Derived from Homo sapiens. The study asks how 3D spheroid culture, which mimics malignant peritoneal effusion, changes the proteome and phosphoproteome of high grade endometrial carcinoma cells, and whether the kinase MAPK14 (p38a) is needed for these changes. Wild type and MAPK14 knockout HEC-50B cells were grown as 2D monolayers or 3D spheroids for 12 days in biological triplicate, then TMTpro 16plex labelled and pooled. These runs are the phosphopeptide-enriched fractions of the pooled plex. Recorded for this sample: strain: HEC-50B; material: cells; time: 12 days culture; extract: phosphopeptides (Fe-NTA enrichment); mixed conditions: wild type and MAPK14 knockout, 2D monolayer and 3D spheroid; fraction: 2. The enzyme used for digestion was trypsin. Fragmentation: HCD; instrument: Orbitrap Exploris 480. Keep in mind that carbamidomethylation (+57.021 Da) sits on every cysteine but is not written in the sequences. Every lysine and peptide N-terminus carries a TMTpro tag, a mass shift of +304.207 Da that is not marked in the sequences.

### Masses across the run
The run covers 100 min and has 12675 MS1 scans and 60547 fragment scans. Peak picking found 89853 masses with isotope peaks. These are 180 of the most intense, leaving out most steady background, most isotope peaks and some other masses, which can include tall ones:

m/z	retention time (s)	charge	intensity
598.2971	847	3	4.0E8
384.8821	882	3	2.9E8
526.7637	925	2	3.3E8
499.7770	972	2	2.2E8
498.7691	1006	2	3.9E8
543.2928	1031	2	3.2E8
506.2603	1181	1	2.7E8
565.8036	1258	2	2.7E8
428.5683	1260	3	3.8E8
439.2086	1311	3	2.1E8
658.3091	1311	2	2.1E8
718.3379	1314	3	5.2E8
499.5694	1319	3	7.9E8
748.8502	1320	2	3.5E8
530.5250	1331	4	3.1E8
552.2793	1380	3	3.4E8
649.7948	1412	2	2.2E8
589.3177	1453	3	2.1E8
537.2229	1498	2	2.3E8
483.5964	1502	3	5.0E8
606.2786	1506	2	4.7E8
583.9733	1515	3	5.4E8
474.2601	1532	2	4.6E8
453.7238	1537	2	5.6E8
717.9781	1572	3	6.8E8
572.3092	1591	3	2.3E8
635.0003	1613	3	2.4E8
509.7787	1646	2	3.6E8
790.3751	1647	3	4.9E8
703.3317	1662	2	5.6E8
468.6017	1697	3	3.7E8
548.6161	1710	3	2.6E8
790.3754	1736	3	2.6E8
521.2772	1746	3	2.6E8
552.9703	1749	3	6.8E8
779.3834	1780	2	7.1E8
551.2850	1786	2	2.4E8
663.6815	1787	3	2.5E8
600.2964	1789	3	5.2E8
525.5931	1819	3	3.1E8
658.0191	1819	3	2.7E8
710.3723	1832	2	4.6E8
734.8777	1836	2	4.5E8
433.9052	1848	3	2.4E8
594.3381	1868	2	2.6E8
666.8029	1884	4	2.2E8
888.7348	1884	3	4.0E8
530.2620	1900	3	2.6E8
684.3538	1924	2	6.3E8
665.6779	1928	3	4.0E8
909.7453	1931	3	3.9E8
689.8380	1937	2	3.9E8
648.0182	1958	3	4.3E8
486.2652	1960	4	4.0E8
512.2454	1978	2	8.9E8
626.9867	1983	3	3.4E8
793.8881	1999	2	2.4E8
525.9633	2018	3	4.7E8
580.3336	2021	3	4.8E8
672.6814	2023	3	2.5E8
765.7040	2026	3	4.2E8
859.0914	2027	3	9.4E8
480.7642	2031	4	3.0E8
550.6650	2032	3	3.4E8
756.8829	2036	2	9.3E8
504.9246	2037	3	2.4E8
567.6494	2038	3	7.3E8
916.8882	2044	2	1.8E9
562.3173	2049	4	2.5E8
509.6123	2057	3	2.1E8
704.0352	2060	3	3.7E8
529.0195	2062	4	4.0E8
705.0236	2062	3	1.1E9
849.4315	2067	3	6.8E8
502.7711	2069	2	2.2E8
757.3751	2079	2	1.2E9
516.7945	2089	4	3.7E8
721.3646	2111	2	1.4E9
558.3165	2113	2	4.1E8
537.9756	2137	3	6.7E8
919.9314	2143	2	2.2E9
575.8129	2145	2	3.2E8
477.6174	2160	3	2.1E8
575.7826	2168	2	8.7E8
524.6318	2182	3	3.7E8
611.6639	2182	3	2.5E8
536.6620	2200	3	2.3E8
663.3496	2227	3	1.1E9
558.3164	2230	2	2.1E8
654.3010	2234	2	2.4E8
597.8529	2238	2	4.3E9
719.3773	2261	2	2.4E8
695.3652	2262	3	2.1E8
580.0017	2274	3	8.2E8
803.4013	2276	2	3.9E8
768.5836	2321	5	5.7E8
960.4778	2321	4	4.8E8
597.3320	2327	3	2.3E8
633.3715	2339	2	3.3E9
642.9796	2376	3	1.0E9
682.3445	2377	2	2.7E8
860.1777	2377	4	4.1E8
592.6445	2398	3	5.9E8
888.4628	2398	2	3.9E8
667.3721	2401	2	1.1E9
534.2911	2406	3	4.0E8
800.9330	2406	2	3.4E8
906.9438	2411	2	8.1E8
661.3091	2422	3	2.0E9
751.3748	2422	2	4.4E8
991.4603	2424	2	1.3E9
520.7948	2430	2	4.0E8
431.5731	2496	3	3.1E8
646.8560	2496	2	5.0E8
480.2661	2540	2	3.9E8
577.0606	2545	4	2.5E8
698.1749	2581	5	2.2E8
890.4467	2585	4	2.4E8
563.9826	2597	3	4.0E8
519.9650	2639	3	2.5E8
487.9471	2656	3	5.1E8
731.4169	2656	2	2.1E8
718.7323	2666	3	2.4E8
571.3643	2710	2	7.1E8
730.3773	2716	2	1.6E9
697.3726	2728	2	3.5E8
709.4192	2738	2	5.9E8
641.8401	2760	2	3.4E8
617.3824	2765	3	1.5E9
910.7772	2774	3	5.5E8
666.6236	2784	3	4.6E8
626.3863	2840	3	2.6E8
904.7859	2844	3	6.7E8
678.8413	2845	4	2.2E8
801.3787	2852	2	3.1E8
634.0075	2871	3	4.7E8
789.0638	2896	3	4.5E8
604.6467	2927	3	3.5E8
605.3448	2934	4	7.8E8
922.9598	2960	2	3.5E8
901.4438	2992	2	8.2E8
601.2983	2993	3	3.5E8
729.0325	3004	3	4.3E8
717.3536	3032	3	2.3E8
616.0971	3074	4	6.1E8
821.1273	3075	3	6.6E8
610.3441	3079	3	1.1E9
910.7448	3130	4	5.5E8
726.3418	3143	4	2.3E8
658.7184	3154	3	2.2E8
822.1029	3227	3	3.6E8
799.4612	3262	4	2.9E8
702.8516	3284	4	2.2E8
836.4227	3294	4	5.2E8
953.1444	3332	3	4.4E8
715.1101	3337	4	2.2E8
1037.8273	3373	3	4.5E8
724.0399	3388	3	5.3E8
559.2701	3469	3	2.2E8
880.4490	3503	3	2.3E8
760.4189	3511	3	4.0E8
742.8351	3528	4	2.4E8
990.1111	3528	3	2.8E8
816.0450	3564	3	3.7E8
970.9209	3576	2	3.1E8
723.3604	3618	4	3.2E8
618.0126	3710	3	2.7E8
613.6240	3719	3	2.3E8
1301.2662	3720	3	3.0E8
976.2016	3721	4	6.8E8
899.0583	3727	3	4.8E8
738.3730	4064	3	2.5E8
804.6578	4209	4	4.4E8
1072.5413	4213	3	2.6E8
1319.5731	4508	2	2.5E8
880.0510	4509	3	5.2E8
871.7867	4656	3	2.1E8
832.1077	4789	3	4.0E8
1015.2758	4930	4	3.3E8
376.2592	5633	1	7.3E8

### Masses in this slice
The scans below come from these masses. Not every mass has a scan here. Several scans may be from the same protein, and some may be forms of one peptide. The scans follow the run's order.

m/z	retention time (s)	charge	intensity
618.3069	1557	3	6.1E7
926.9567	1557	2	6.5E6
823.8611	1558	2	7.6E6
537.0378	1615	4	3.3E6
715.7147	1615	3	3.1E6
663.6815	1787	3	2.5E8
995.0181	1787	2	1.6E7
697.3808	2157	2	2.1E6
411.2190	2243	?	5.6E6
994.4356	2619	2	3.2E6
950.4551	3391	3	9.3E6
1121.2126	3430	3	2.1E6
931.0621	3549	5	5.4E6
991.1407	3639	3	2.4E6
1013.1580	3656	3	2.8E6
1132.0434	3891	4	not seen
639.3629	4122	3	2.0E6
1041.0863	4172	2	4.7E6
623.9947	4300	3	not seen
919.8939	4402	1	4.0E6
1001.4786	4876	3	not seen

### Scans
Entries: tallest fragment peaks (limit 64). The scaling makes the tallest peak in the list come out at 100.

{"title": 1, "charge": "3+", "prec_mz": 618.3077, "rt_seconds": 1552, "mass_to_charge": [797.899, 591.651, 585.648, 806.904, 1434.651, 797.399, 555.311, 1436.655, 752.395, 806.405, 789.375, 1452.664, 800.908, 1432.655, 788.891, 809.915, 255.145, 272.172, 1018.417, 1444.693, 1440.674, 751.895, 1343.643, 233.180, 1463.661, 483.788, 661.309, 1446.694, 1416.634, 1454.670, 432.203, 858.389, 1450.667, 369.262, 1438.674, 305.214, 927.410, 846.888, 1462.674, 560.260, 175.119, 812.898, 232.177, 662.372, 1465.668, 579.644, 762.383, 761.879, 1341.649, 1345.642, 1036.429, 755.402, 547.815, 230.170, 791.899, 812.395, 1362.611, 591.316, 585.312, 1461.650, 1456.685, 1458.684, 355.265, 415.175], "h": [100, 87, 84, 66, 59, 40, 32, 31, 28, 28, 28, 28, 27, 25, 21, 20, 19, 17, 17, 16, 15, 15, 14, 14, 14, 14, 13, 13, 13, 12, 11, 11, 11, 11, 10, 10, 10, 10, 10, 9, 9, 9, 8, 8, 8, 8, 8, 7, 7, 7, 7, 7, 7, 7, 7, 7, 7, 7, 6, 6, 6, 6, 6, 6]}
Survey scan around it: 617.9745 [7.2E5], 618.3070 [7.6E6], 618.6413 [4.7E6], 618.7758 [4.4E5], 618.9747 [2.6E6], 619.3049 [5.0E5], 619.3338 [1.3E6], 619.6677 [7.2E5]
Fragment ions: 175.119: y1 +R | 272.172: y2 +P | 432.203: y3 +C | 560.260: y4 +Q | 661.309: y5 +T | 789.375: y6 +Q | 369.262: b1++ +K | 255.145: y2-NH3 | 415.175: y3-NH3 | 858.389: y7-H3PO4 | 1018.417: y8-H3PO4 | 483.788: b3-H3PO4++ | 547.815: b4-H3PO4++ | 662.372: b6-H3PO4++ | 585.648: p-H3PO4+++ | 305.214: whole tag
Possible peptides:
  KCS(ph)QTQCPR [99%]
Protein: Protein PML (PML, P29590)

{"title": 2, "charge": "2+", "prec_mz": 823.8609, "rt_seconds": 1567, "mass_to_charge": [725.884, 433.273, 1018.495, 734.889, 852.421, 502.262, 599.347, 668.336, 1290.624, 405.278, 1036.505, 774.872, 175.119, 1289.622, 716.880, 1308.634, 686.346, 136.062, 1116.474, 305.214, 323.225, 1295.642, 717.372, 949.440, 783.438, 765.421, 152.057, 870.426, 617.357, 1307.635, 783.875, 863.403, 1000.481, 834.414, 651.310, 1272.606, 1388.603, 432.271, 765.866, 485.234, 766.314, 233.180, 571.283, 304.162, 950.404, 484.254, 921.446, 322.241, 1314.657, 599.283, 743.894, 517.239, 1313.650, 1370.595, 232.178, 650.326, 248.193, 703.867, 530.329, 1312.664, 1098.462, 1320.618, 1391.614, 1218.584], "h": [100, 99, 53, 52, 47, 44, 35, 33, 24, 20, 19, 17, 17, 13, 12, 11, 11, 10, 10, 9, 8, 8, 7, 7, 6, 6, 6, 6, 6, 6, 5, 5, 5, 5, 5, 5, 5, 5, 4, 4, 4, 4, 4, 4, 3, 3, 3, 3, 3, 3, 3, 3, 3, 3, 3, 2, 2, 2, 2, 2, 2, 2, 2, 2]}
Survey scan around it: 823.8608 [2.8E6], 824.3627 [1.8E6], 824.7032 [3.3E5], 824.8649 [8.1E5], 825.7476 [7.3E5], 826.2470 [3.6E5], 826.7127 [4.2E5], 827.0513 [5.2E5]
Fragment ions: 175.119: y1 +R | 304.162: y2 +E | 502.262: y4 +PT | 766.314: y6 +PS(ph) | 950.404: y8 +PS | 433.273: b1 +Q | 530.329: b2 +P | 484.254: y4-H2O | 485.234: y4-NH3 | 571.283: y5-H3PO4 | 668.336: y6-H3PO4 | 852.421: y8-H3PO4 | 1116.474: y10-H3PO4 | 599.347: b3-H3PO4 | 783.438: b5-H3PO4 | 863.403: b5-H2O | 405.278: a1 | 774.872: p-H3PO4++ | 305.214: whole tag
Possible peptides:
  QPS(ph)PSPS(ph)PTER [98%]
Protein: Protein PML (PML, P29590)

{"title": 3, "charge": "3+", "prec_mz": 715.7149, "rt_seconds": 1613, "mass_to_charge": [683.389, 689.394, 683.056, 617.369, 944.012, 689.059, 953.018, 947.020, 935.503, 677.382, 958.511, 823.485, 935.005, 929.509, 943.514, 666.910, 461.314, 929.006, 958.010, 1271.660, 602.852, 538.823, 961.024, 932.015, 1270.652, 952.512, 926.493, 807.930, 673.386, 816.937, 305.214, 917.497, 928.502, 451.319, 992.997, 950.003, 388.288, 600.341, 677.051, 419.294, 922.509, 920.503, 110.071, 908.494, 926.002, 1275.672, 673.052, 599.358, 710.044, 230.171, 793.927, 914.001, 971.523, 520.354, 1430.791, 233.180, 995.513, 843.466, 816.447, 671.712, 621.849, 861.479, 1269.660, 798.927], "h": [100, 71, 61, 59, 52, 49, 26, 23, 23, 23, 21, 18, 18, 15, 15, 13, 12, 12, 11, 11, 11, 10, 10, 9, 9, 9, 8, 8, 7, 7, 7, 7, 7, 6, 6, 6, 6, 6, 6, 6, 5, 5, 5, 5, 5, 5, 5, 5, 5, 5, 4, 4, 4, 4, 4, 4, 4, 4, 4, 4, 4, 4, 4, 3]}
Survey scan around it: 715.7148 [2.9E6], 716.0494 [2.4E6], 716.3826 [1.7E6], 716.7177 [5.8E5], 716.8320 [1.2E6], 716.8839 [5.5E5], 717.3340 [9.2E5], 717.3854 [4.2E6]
Fragment ions: 451.319: y1 +K | 823.485: y5 | 538.823: y7++ +PR | 602.852: y8++ +Q | 1430.791: y10 +PE | 461.314: b1 +R | 793.927: y12-H3PO4++ | 617.369: b3-H3PO4 | 843.466: b5-H3PO4 | 971.523: b6-H3PO4 | 798.927: b12-H3PO4++ | 520.354: a2 | 683.056: p-H3PO4+++ | 710.044: p-NH3+++ | 305.214: whole tag | 683.389: p-H3PO4+++ 13C
Possible peptides:
  RSS(ph)PEQPRPSTSK [90%]
  RS(ph)SPEQPRPSTSK [10%]
Protein: Protein PML (PML, P29590)

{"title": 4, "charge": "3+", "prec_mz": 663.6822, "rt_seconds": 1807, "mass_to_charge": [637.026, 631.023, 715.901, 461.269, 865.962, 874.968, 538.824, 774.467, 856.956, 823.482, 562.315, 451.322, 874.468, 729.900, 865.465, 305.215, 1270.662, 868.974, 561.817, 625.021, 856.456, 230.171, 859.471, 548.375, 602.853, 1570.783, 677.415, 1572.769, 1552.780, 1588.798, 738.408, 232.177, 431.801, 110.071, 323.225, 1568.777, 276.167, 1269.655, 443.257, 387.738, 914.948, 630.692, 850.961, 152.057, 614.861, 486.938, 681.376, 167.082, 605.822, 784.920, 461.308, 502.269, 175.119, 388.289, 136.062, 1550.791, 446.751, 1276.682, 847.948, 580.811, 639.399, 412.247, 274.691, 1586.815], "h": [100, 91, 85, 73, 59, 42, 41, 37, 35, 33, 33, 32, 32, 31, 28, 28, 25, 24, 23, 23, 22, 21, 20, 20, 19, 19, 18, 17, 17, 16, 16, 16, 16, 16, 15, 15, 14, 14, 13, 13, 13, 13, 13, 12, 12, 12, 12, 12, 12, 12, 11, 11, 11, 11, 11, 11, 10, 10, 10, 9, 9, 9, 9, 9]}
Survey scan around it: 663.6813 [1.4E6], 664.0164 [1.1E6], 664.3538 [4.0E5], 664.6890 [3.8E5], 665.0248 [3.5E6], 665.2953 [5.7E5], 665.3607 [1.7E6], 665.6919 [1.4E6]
Compared with scan 3, this peptide measures about 156.10 Da lighter. The peaks in common include that scan's y1, y5, y7++ and y8++.
Fragment ions: 451.322: y1 +K | 639.399: y3 +TS | 823.482: y5 +PS | 412.247: y5++ | 538.824: y7++ +PR | 602.853: y8++ +Q | 715.901: y10++ +PE | 461.269: b2-H3PO4 | 631.023: p-H3PO4+++ | 305.215: whole tag
Possible peptides:
  SS(ph)PEQPRPSTSK [95%]
Protein: Protein PML (PML, P29590)

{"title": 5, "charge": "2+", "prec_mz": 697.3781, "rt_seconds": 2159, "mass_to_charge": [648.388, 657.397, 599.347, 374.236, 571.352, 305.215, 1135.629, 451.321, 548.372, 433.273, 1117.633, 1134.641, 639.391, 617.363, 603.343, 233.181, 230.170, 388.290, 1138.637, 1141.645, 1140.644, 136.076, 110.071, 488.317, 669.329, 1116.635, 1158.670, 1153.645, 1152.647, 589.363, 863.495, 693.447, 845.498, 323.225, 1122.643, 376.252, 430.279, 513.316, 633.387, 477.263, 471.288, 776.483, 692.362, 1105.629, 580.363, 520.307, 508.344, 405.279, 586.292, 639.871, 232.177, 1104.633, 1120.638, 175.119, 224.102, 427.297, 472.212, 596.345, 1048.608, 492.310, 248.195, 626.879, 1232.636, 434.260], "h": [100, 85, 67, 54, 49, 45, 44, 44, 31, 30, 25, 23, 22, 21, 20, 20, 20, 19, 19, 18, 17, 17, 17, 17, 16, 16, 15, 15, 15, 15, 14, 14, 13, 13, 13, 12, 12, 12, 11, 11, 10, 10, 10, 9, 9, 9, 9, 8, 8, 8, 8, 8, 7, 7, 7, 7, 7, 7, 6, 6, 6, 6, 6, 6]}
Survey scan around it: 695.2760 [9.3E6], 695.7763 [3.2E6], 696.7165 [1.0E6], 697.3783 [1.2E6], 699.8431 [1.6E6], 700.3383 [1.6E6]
Fragment ions: none
Possible peptides: unidentified

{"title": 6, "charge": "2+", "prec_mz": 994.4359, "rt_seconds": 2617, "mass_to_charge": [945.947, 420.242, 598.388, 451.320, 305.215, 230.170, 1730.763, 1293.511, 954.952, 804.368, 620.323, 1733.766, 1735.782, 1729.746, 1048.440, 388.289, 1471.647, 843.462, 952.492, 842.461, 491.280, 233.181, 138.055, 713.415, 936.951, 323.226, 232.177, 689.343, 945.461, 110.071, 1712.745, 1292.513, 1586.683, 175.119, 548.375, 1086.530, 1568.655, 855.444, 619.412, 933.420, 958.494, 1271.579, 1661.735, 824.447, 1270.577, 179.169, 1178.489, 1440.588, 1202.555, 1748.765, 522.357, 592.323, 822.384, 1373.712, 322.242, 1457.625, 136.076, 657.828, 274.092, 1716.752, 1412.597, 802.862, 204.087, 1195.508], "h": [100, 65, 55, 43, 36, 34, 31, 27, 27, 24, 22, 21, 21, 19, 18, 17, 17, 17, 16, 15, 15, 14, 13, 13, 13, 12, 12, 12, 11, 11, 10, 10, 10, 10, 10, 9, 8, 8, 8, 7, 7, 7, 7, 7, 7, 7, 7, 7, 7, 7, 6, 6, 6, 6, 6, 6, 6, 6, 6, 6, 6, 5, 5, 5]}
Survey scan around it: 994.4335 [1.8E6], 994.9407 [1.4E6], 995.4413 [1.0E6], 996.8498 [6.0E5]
Fragment ions: 451.320: y1 +K | 598.388: y2 +F | 713.415: y3 +D | 842.461: y4 +E | 1086.530: y6 +ED | 420.242: b1 +D | 491.280: b2 +A | 620.323: b3 +E | 824.447: y4-H2O | 1270.577: y8-H3PO4 | 689.343: b4-H3PO4 | 804.368: b5-H3PO4 | 933.420: b6-H3PO4 | 1048.440: b7-H3PO4 | 1292.513: b9-H3PO4 | 592.323: a3 | 305.215: whole tag | 843.462: y4 13C | 1271.579: y8-H3PO4 13C
Possible peptides:
  DAES(ph)DEDEDFK [99%]
Protein: Septin-2 (SEPTIN2, Q15019)

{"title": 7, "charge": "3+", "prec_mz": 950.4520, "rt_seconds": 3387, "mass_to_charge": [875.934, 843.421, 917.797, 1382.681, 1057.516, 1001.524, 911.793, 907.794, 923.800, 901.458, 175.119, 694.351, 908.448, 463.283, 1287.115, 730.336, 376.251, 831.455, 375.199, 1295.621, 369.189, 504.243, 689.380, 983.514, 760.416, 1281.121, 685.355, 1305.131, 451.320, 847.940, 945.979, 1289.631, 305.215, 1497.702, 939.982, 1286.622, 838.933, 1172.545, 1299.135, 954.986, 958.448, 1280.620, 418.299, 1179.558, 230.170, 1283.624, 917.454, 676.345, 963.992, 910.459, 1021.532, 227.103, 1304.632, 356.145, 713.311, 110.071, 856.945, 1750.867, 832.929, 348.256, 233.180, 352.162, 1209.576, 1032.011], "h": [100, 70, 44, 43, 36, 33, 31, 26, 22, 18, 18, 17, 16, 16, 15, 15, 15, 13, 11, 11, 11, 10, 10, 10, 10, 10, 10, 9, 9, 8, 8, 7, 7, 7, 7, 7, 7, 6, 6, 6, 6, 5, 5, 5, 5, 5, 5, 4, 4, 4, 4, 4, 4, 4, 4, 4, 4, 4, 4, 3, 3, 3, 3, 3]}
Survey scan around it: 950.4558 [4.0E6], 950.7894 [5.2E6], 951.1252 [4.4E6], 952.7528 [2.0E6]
Fragment ions: 175.119: y1 +R | 375.199: y3 +AE | 504.243: y4 +E | 730.336: y6 +PE | 843.421: y7 +L | 958.448: y8 +D | 1057.516: y9 +V | 1172.545: y10 +D | 1382.681: y12 +PI | 1497.702: y13 +D | 1750.867: y15 +PR | 875.934: y15++ | 376.251: b1 +A | 463.283: b2 +S | 689.380: b4 +PE | 760.416: b5 +A | 831.455: b6 +A | 713.311: y6-NH3 | 917.454: y16-H3PO4++ | 1032.011: y19-H3PO4++ | 1001.524: b8-H3PO4 | 685.355: b11-H3PO4++ | 847.940: b14-H3PO4++ | 954.986: b16-H3PO4++ | 348.256: a1 | 917.797: p-H3PO4+++ | 227.103: int(PE) | 356.145: int(PEE) | 369.189: int(PRD) | 694.351: int(PRDPID) | 305.215: whole tag
Possible peptides:
  ASPEAAST(ph)PRDPIDVDLPEEAER [99%]
Protein: Protein PML (PML, P29590)

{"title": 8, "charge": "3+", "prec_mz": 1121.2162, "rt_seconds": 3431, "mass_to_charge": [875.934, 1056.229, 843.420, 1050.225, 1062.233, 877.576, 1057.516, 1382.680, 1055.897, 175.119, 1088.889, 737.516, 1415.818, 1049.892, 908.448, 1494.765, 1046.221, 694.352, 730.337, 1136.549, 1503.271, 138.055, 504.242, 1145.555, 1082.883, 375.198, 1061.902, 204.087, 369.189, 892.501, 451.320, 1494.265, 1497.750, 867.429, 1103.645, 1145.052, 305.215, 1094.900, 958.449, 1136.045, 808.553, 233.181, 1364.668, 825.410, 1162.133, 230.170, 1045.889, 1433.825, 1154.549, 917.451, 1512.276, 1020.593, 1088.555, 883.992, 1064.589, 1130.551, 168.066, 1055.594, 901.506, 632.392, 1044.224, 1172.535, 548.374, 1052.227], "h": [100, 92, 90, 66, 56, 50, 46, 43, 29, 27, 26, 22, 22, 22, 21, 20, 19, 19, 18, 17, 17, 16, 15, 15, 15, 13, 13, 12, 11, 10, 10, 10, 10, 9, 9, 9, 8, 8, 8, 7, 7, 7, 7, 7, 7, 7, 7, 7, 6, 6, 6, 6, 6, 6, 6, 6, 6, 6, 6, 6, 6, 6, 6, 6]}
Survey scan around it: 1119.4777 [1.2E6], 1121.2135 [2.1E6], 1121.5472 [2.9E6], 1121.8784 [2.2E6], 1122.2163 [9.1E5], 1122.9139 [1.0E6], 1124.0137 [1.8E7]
Relative to scan 7, the neutral mass is about 512.29 Da heavier. Shared peaks include that scan's y4, y6, y7, y8, y9, y10, y12 and y15++.
Fragment ions: 175.119: y1 +R | 375.198: y3 +AE | 504.242: y4 +E | 730.337: y6 +PE | 843.420: y7 +L | 958.449: y8 +D | 1057.516: y9 +V | 1172.535: y10 +D | 1382.680: y12 +PI | 875.934: y15++ +PRD | 737.516: b1 +K | 808.553: b2 +A | 825.410: y7-H2O | 1364.668: y12-H2O | 867.429: y15-NH3++ | 917.451: y16-H3PO4++ | 1145.052: y21-H3PO4++ | 877.576: b3-H3PO4 | 1088.555: p-H3PO4+++ | 369.189: int(PRD) | 694.352: int(PRDPID) | 305.215: whole tag | 1145.555: y21-H3PO4++ 13C
Possible peptides:
  KAS(ph)PEAAST(ph)PRDPIDVDLPEEAER [95%]
Protein: Protein PML (PML, P29590)

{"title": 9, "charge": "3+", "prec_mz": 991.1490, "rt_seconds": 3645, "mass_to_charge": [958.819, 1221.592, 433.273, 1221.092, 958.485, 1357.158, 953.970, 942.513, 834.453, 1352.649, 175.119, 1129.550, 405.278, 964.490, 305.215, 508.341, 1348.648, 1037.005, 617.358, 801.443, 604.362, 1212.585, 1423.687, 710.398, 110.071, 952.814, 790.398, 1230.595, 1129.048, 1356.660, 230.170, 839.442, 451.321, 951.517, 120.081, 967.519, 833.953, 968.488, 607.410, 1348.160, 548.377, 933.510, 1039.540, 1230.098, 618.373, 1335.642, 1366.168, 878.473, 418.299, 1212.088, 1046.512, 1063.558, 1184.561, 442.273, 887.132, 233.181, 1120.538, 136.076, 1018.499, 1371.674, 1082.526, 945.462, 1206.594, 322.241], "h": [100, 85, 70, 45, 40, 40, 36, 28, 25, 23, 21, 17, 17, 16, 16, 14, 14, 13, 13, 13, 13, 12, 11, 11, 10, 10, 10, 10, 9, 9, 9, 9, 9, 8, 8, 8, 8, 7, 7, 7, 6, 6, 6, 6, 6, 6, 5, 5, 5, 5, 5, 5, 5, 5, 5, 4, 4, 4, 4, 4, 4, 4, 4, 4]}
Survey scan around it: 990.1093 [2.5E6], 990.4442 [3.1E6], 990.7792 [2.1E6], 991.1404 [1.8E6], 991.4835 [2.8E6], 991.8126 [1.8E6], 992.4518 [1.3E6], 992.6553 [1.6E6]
Fragment ions: 175.119: y1 +R | 710.398: y5 | 839.442: y6 +E | 968.488: y7 +E | 1184.561: y9 +SE | 1352.649: y11 +PA | 1423.687: y12 +A | 790.398: y13++ +R | 953.970: y16++ +PTE | 433.273: b1 +Q | 617.358: b3 +PS | 801.443: b5 +PS | 945.462: y16-NH3++ | 1037.005: y18-H3PO4++ | 1129.048: y20-H3PO4++ | 1221.092: y22-H3PO4++ | 967.519: b7-H3PO4 | 1082.526: b18-H3PO4++ | 405.278: a1 | 958.485: p-H3PO4+++ | 120.081: Imm-F | 305.215: whole tag | 958.819: p-H3PO4+++ 13C | 1129.550: y20-H3PO4++ 13C | 1221.592: y22-H3PO4++ 13C
Possible peptides:
  QPSPSPS(ph)PTERAPASEEEFQFLR [90%]
Protein: Protein PML (PML, P29590)

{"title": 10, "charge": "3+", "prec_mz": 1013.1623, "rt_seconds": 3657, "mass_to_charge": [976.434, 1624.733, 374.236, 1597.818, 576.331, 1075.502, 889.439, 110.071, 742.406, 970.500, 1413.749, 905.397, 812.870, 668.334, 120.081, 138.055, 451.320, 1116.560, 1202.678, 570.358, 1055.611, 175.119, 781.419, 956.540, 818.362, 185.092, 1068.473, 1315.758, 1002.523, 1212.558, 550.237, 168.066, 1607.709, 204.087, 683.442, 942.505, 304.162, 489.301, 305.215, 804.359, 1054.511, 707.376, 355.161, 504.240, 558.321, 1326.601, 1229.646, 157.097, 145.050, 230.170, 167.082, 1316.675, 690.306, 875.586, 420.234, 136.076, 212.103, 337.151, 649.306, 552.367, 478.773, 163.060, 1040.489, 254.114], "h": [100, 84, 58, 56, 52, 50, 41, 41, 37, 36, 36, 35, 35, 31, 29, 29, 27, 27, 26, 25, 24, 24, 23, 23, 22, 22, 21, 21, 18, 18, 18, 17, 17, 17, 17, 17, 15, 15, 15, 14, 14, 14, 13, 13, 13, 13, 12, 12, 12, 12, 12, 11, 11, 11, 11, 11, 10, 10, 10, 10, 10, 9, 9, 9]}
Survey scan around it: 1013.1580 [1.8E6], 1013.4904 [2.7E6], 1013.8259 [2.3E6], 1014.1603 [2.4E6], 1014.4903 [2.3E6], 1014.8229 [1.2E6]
Fragment ions: 175.119: y1 +R | 304.162: y2 +E | 504.240: y4 +AE | 690.306: y6 +GE | 818.362: y8 +GA | 905.397: y9 +S | 976.434: y10 +A | 1075.502: y11 +V | 1212.558: y12 +H | 1326.601: y13 +N | 1624.733: y16 +PNS | 812.870: y16++ | 668.334: b3 +S(ph)PV | 781.419: b4 +I | 1054.511: b7 +GSE | 1607.709: y16-NH3 | 804.359: y16-NH3++ | 570.358: b3-H3PO4 | 683.442: b4-H3PO4 | 956.540: b7-H3PO4 | 1055.611: b8-H3PO4 | 1202.678: b9-H3PO4 | 1315.758: b10-H3PO4 | 212.103: int(PN) | 550.237: int(PNSNH) | 649.306: int(PNSNHV) | 110.071: Imm-H | 120.081: Imm-F | 305.215: whole tag
Possible peptides:
  S(ph)PVIGSEVFLPNSNHVASGAGEAEER [99%]
Protein: Protein PML (PML, P29590)

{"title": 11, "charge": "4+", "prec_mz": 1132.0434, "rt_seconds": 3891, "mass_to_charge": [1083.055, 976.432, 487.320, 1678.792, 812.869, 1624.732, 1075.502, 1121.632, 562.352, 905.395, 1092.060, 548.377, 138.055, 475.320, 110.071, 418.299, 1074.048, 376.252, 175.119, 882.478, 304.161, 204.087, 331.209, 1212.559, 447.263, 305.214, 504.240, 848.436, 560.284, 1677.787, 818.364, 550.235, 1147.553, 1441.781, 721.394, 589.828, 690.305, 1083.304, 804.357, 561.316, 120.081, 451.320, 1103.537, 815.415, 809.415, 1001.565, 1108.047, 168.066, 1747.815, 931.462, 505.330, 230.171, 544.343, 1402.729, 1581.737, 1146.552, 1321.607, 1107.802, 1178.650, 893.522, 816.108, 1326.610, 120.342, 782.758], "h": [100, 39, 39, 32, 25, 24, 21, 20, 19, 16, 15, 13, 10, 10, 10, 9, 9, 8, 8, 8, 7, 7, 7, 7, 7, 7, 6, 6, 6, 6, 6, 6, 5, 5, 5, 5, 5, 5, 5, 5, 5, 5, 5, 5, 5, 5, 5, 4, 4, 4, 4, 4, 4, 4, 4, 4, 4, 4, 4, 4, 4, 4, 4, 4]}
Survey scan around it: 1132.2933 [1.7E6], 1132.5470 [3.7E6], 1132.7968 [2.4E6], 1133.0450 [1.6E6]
Against scan 10, this peptide measures about 1487.68 Da heavier. Recurring here: that scan's y8, y9, y10, y11, y12, y13, y16 and y16++.
Fragment ions: 175.119: y1 +R | 304.161: y2 +E | 504.240: y4 +AE | 690.305: y6 +GE | 818.364: y8 +GA | 905.395: y9 +S | 976.432: y10 +A | 1075.502: y11 +V | 1212.559: y12 +H | 1326.610: y13 +N | 1624.732: y16 +PNS | 812.869: y16++ | 376.252: b1 +A | 475.320: b2 +V | 562.352: b3 +S | 893.522: b6 +PPH | 447.263: b6++ | 1121.632: b8 +LD | 561.316: b8++ | 1178.650: b9 +G | 589.828: b9++ | 804.357: y16-NH3++ | 544.343: b3-H2O | 1441.781: b12-H3PO4 | 721.394: b12-H3PO4++ | 931.462: b15-H3PO4++ | 550.235: int(PNSNH) | 560.284: int(PPHLD) | 110.071: Imm-H | 120.081: Imm-F | 305.214: whole tag
Possible peptides:
  AVSPPHLDGPPS(ph)PRS(ph)PVIGSEVFLPNSNHVASGAGEAEER [80%]
  AVSPPHLDGPPS(ph)PRSPVIGS(ph)EVFLPNSNHVASGAGEAEER [5%]
Protein: Protein PML (PML, P29590)

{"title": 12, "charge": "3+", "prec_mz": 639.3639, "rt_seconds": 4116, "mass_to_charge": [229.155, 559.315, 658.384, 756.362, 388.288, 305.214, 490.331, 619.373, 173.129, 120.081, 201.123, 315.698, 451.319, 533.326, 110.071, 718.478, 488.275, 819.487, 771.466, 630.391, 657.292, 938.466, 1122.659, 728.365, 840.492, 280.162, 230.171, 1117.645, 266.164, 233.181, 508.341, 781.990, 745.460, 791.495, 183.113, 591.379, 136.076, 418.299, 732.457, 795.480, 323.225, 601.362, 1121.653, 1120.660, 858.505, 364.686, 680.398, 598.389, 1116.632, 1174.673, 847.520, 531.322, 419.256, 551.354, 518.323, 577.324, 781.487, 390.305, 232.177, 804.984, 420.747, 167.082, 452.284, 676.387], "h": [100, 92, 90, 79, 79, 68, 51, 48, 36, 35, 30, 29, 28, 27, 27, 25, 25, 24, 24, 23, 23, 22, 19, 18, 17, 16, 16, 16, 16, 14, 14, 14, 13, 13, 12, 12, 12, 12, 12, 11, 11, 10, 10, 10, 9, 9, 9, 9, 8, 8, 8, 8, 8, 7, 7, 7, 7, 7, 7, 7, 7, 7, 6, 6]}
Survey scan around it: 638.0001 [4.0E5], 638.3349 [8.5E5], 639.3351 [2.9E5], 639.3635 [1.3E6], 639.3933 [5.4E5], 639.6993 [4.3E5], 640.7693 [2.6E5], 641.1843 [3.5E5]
Fragment ions: 229.155: y2 +PL | 718.478: y4 +GK | 847.520: y5 +E | 419.256: b2 +GG | 657.292: b4 +S(ph)A | 756.362: b5 +V | 488.275: b3-H3PO4 | 559.315: b4-H3PO4 | 658.384: b5-H3PO4 | 771.466: b6-H3PO4 | 858.505: b7-H3PO4 | 938.466: b7-H2O | 795.480: b11-H3PO4++ | 728.365: a5 | 601.362: int(EGK-H2O) | 619.373: int(EGK) | 732.457: int(LEGK) | 305.214: whole tag
Possible peptides:
  GGS(ph)AVISLEGKPL [99%]
Protein: Cofilin-1 (CFL1, P23528)

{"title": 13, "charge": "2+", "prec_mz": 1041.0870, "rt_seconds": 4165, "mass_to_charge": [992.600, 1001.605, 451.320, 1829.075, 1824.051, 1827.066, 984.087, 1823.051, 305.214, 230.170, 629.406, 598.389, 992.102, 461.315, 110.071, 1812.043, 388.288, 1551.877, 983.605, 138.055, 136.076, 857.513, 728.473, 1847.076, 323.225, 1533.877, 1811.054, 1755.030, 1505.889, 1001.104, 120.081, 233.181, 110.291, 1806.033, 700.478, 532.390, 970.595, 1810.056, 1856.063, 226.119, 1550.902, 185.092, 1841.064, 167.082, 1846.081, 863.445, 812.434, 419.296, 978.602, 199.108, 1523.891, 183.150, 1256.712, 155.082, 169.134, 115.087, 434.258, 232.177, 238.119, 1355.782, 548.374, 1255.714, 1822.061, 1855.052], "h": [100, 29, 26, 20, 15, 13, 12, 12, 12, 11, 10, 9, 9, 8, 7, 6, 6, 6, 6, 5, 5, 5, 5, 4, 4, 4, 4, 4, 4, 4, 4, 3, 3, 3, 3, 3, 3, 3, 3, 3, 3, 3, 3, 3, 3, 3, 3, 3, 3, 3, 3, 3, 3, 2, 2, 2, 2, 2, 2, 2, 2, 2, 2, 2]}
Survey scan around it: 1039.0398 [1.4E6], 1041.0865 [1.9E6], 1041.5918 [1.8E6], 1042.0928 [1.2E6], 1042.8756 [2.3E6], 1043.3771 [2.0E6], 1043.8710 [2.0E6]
Fragment ions: 451.320: y1 +K | 598.389: y2 +F | 1255.714: y8 | 461.315: b1 +R | 629.406: b3-H3PO4 | 728.473: b4-H3PO4 | 857.513: b5-H3PO4 | 970.595: b6-H3PO4 | 532.390: a2 | 992.102: p-H3PO4++ | 120.081: Imm-F | 305.214: whole tag | 1256.712: y8 13C
Possible peptides:
  RVS(ph)VELTNSLFK [99%]
Protein: Junction plakoglobin (JUP, P14923)

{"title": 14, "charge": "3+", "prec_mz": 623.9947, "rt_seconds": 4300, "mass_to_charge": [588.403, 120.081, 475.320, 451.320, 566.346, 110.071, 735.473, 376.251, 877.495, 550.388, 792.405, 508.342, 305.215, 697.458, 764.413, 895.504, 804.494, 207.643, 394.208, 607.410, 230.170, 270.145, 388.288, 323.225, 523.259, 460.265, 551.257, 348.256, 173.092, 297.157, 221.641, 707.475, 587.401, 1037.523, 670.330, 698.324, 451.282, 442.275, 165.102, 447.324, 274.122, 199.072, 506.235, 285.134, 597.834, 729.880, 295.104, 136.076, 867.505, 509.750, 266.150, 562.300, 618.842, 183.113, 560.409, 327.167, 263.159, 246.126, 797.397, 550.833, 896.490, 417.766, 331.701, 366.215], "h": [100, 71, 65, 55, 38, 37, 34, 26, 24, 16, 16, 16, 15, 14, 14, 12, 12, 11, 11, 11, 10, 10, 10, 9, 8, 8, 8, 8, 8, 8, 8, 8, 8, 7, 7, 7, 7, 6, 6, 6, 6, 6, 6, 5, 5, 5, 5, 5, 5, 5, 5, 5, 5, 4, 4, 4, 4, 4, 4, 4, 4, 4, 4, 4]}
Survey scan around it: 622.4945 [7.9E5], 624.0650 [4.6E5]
Fragment ions: 451.320: y1 +K | 566.346: y2 +D | 698.324: y8++ | 376.251: b1 +A | 475.320: b2 +V | 588.403: b3 +L | 735.473: b4 +F | 895.504: b5 +C | 764.413: y4-H3PO4 | 1037.523: y6-H3PO4 | 877.495: b5-H2O | 348.256: a1 | 447.324: a2 | 560.409: a3 | 707.475: a4 | 867.505: a5 | 246.126: int(CL-CO) | 274.122: int(CL) | 120.081: Imm-F | 305.215: whole tag
Possible peptides:
  AVLFCLS(ph)EDK [99%]
Protein: Cofilin-1 (CFL1, P23528)

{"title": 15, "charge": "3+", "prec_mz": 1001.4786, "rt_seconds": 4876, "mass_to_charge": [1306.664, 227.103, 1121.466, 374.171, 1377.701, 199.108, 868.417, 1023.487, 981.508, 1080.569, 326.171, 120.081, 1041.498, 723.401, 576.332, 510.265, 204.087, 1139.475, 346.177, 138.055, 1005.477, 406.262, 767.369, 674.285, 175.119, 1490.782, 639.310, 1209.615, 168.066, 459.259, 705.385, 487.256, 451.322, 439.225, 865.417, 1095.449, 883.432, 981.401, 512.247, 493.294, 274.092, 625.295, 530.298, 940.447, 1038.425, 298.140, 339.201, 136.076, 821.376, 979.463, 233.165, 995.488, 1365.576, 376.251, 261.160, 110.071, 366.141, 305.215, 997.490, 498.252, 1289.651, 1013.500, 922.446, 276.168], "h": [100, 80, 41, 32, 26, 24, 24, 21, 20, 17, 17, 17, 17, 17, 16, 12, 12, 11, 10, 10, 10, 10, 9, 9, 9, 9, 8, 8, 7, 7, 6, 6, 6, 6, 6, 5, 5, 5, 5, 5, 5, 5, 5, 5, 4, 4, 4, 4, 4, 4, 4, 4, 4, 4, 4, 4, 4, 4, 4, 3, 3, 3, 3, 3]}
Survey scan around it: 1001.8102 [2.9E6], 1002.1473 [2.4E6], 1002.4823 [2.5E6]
Fragment ions: 175.119: y1 +R | 276.168: y2 +T | 439.225: y3 +Y | 510.265: y4 +A | 639.310: y5 +E | 767.369: y6 +Q | 868.417: y7 +T | 981.508: y8 +L | 1080.569: y9 +V | 1209.615: y10 +E | 1306.664: y11 +P | 1377.701: y12 +A | 1490.782: y13 +L | 406.262: b1 +T | 493.294: b2 +S | 821.376: b4 +T(ph)F | 981.401: b5 +C | 1038.425: b6 +G | 1139.475: b7 +T | 1365.576: b9 +PE | 576.332: b3-H3PO4 | 723.401: b4-H3PO4 | 883.432: b5-H3PO4 | 940.447: b6-H3PO4 | 1041.498: b7-H3PO4 | 1121.466: b7-H2O | 199.108: int(TP) | 227.103: int(PE) | 233.165: int(FL-CO) | 261.160: int(FL) | 298.140: int(APE) | 326.171: int(PEV) | 374.171: int(PEF) | 487.256: int(PEFL) | 120.081: Imm-F | 136.076: Imm-Y | 305.215: whole tag
Possible peptides:
  TST(ph)FCGTPEFLAPEVLTQEAYTR [90%]
  TS(ph)TFCGTPEFLAPEVLTQEAYTR [5%]
Protein: Serine/threonine-protein kinase N3 (PKN3, Q6P5Z2)

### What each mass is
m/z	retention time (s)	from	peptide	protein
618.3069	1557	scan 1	KCS(ph)QTQCPR	PML
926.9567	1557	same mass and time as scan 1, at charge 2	KCS(ph)QTQCPR	PML
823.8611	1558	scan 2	QPS(ph)PSPS(ph)PTER	PML
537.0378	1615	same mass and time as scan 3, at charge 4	RSS(ph)PEQPRPSTSK (site uncertain)	PML
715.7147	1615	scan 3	RSS(ph)PEQPRPSTSK (site uncertain)	PML
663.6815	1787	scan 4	SS(ph)PEQPRPSTSK	PML
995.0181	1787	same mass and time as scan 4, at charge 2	SS(ph)PEQPRPSTSK	PML
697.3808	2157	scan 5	not assigned	-
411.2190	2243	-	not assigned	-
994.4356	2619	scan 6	DAES(ph)DEDEDFK	SEPTIN2
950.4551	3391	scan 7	ASPEAAST(ph)PRDPIDVDLPEEAER	PML
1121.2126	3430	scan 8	KAS(ph)PEAAST(ph)PRDPIDVDLPEEAER	PML
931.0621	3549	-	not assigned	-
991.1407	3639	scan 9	QPSPSPS(ph)PTERAPASEEEFQFLR	PML
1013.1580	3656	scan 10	S(ph)PVIGSEVFLPNSNHVASGAGEAEER	PML
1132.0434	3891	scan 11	AVSPPHLDGPPS(ph)PRS(ph)PVIGSEVFLPNSNHVASGAGEAEER (site uncertain)	PML
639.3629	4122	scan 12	GGS(ph)AVISLEGKPL	CFL1
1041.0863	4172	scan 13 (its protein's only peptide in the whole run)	RVS(ph)VELTNSLFK	JUP (rests on one peptide)
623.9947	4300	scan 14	AVLFCLS(ph)EDK	CFL1
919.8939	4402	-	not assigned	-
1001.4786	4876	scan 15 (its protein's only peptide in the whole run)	TST(ph)FCGTPEFLAPEVLTQEAYTR (site uncertain)	PKN3 (rests on one peptide)

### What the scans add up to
- Scans 1, 2, 3, 4, 7, 8, 9, 10 and 11: 9 peptides of Protein PML (PML, P29590). These scans cover residues 34-56, 401-424, 478-486 and 503-555 of its 882 residues.
- Scans 12 and 14: 2 peptides of Cofilin-1 (CFL1, P23528). These scans cover residues 35-44 and 154-166 of its 166 residues.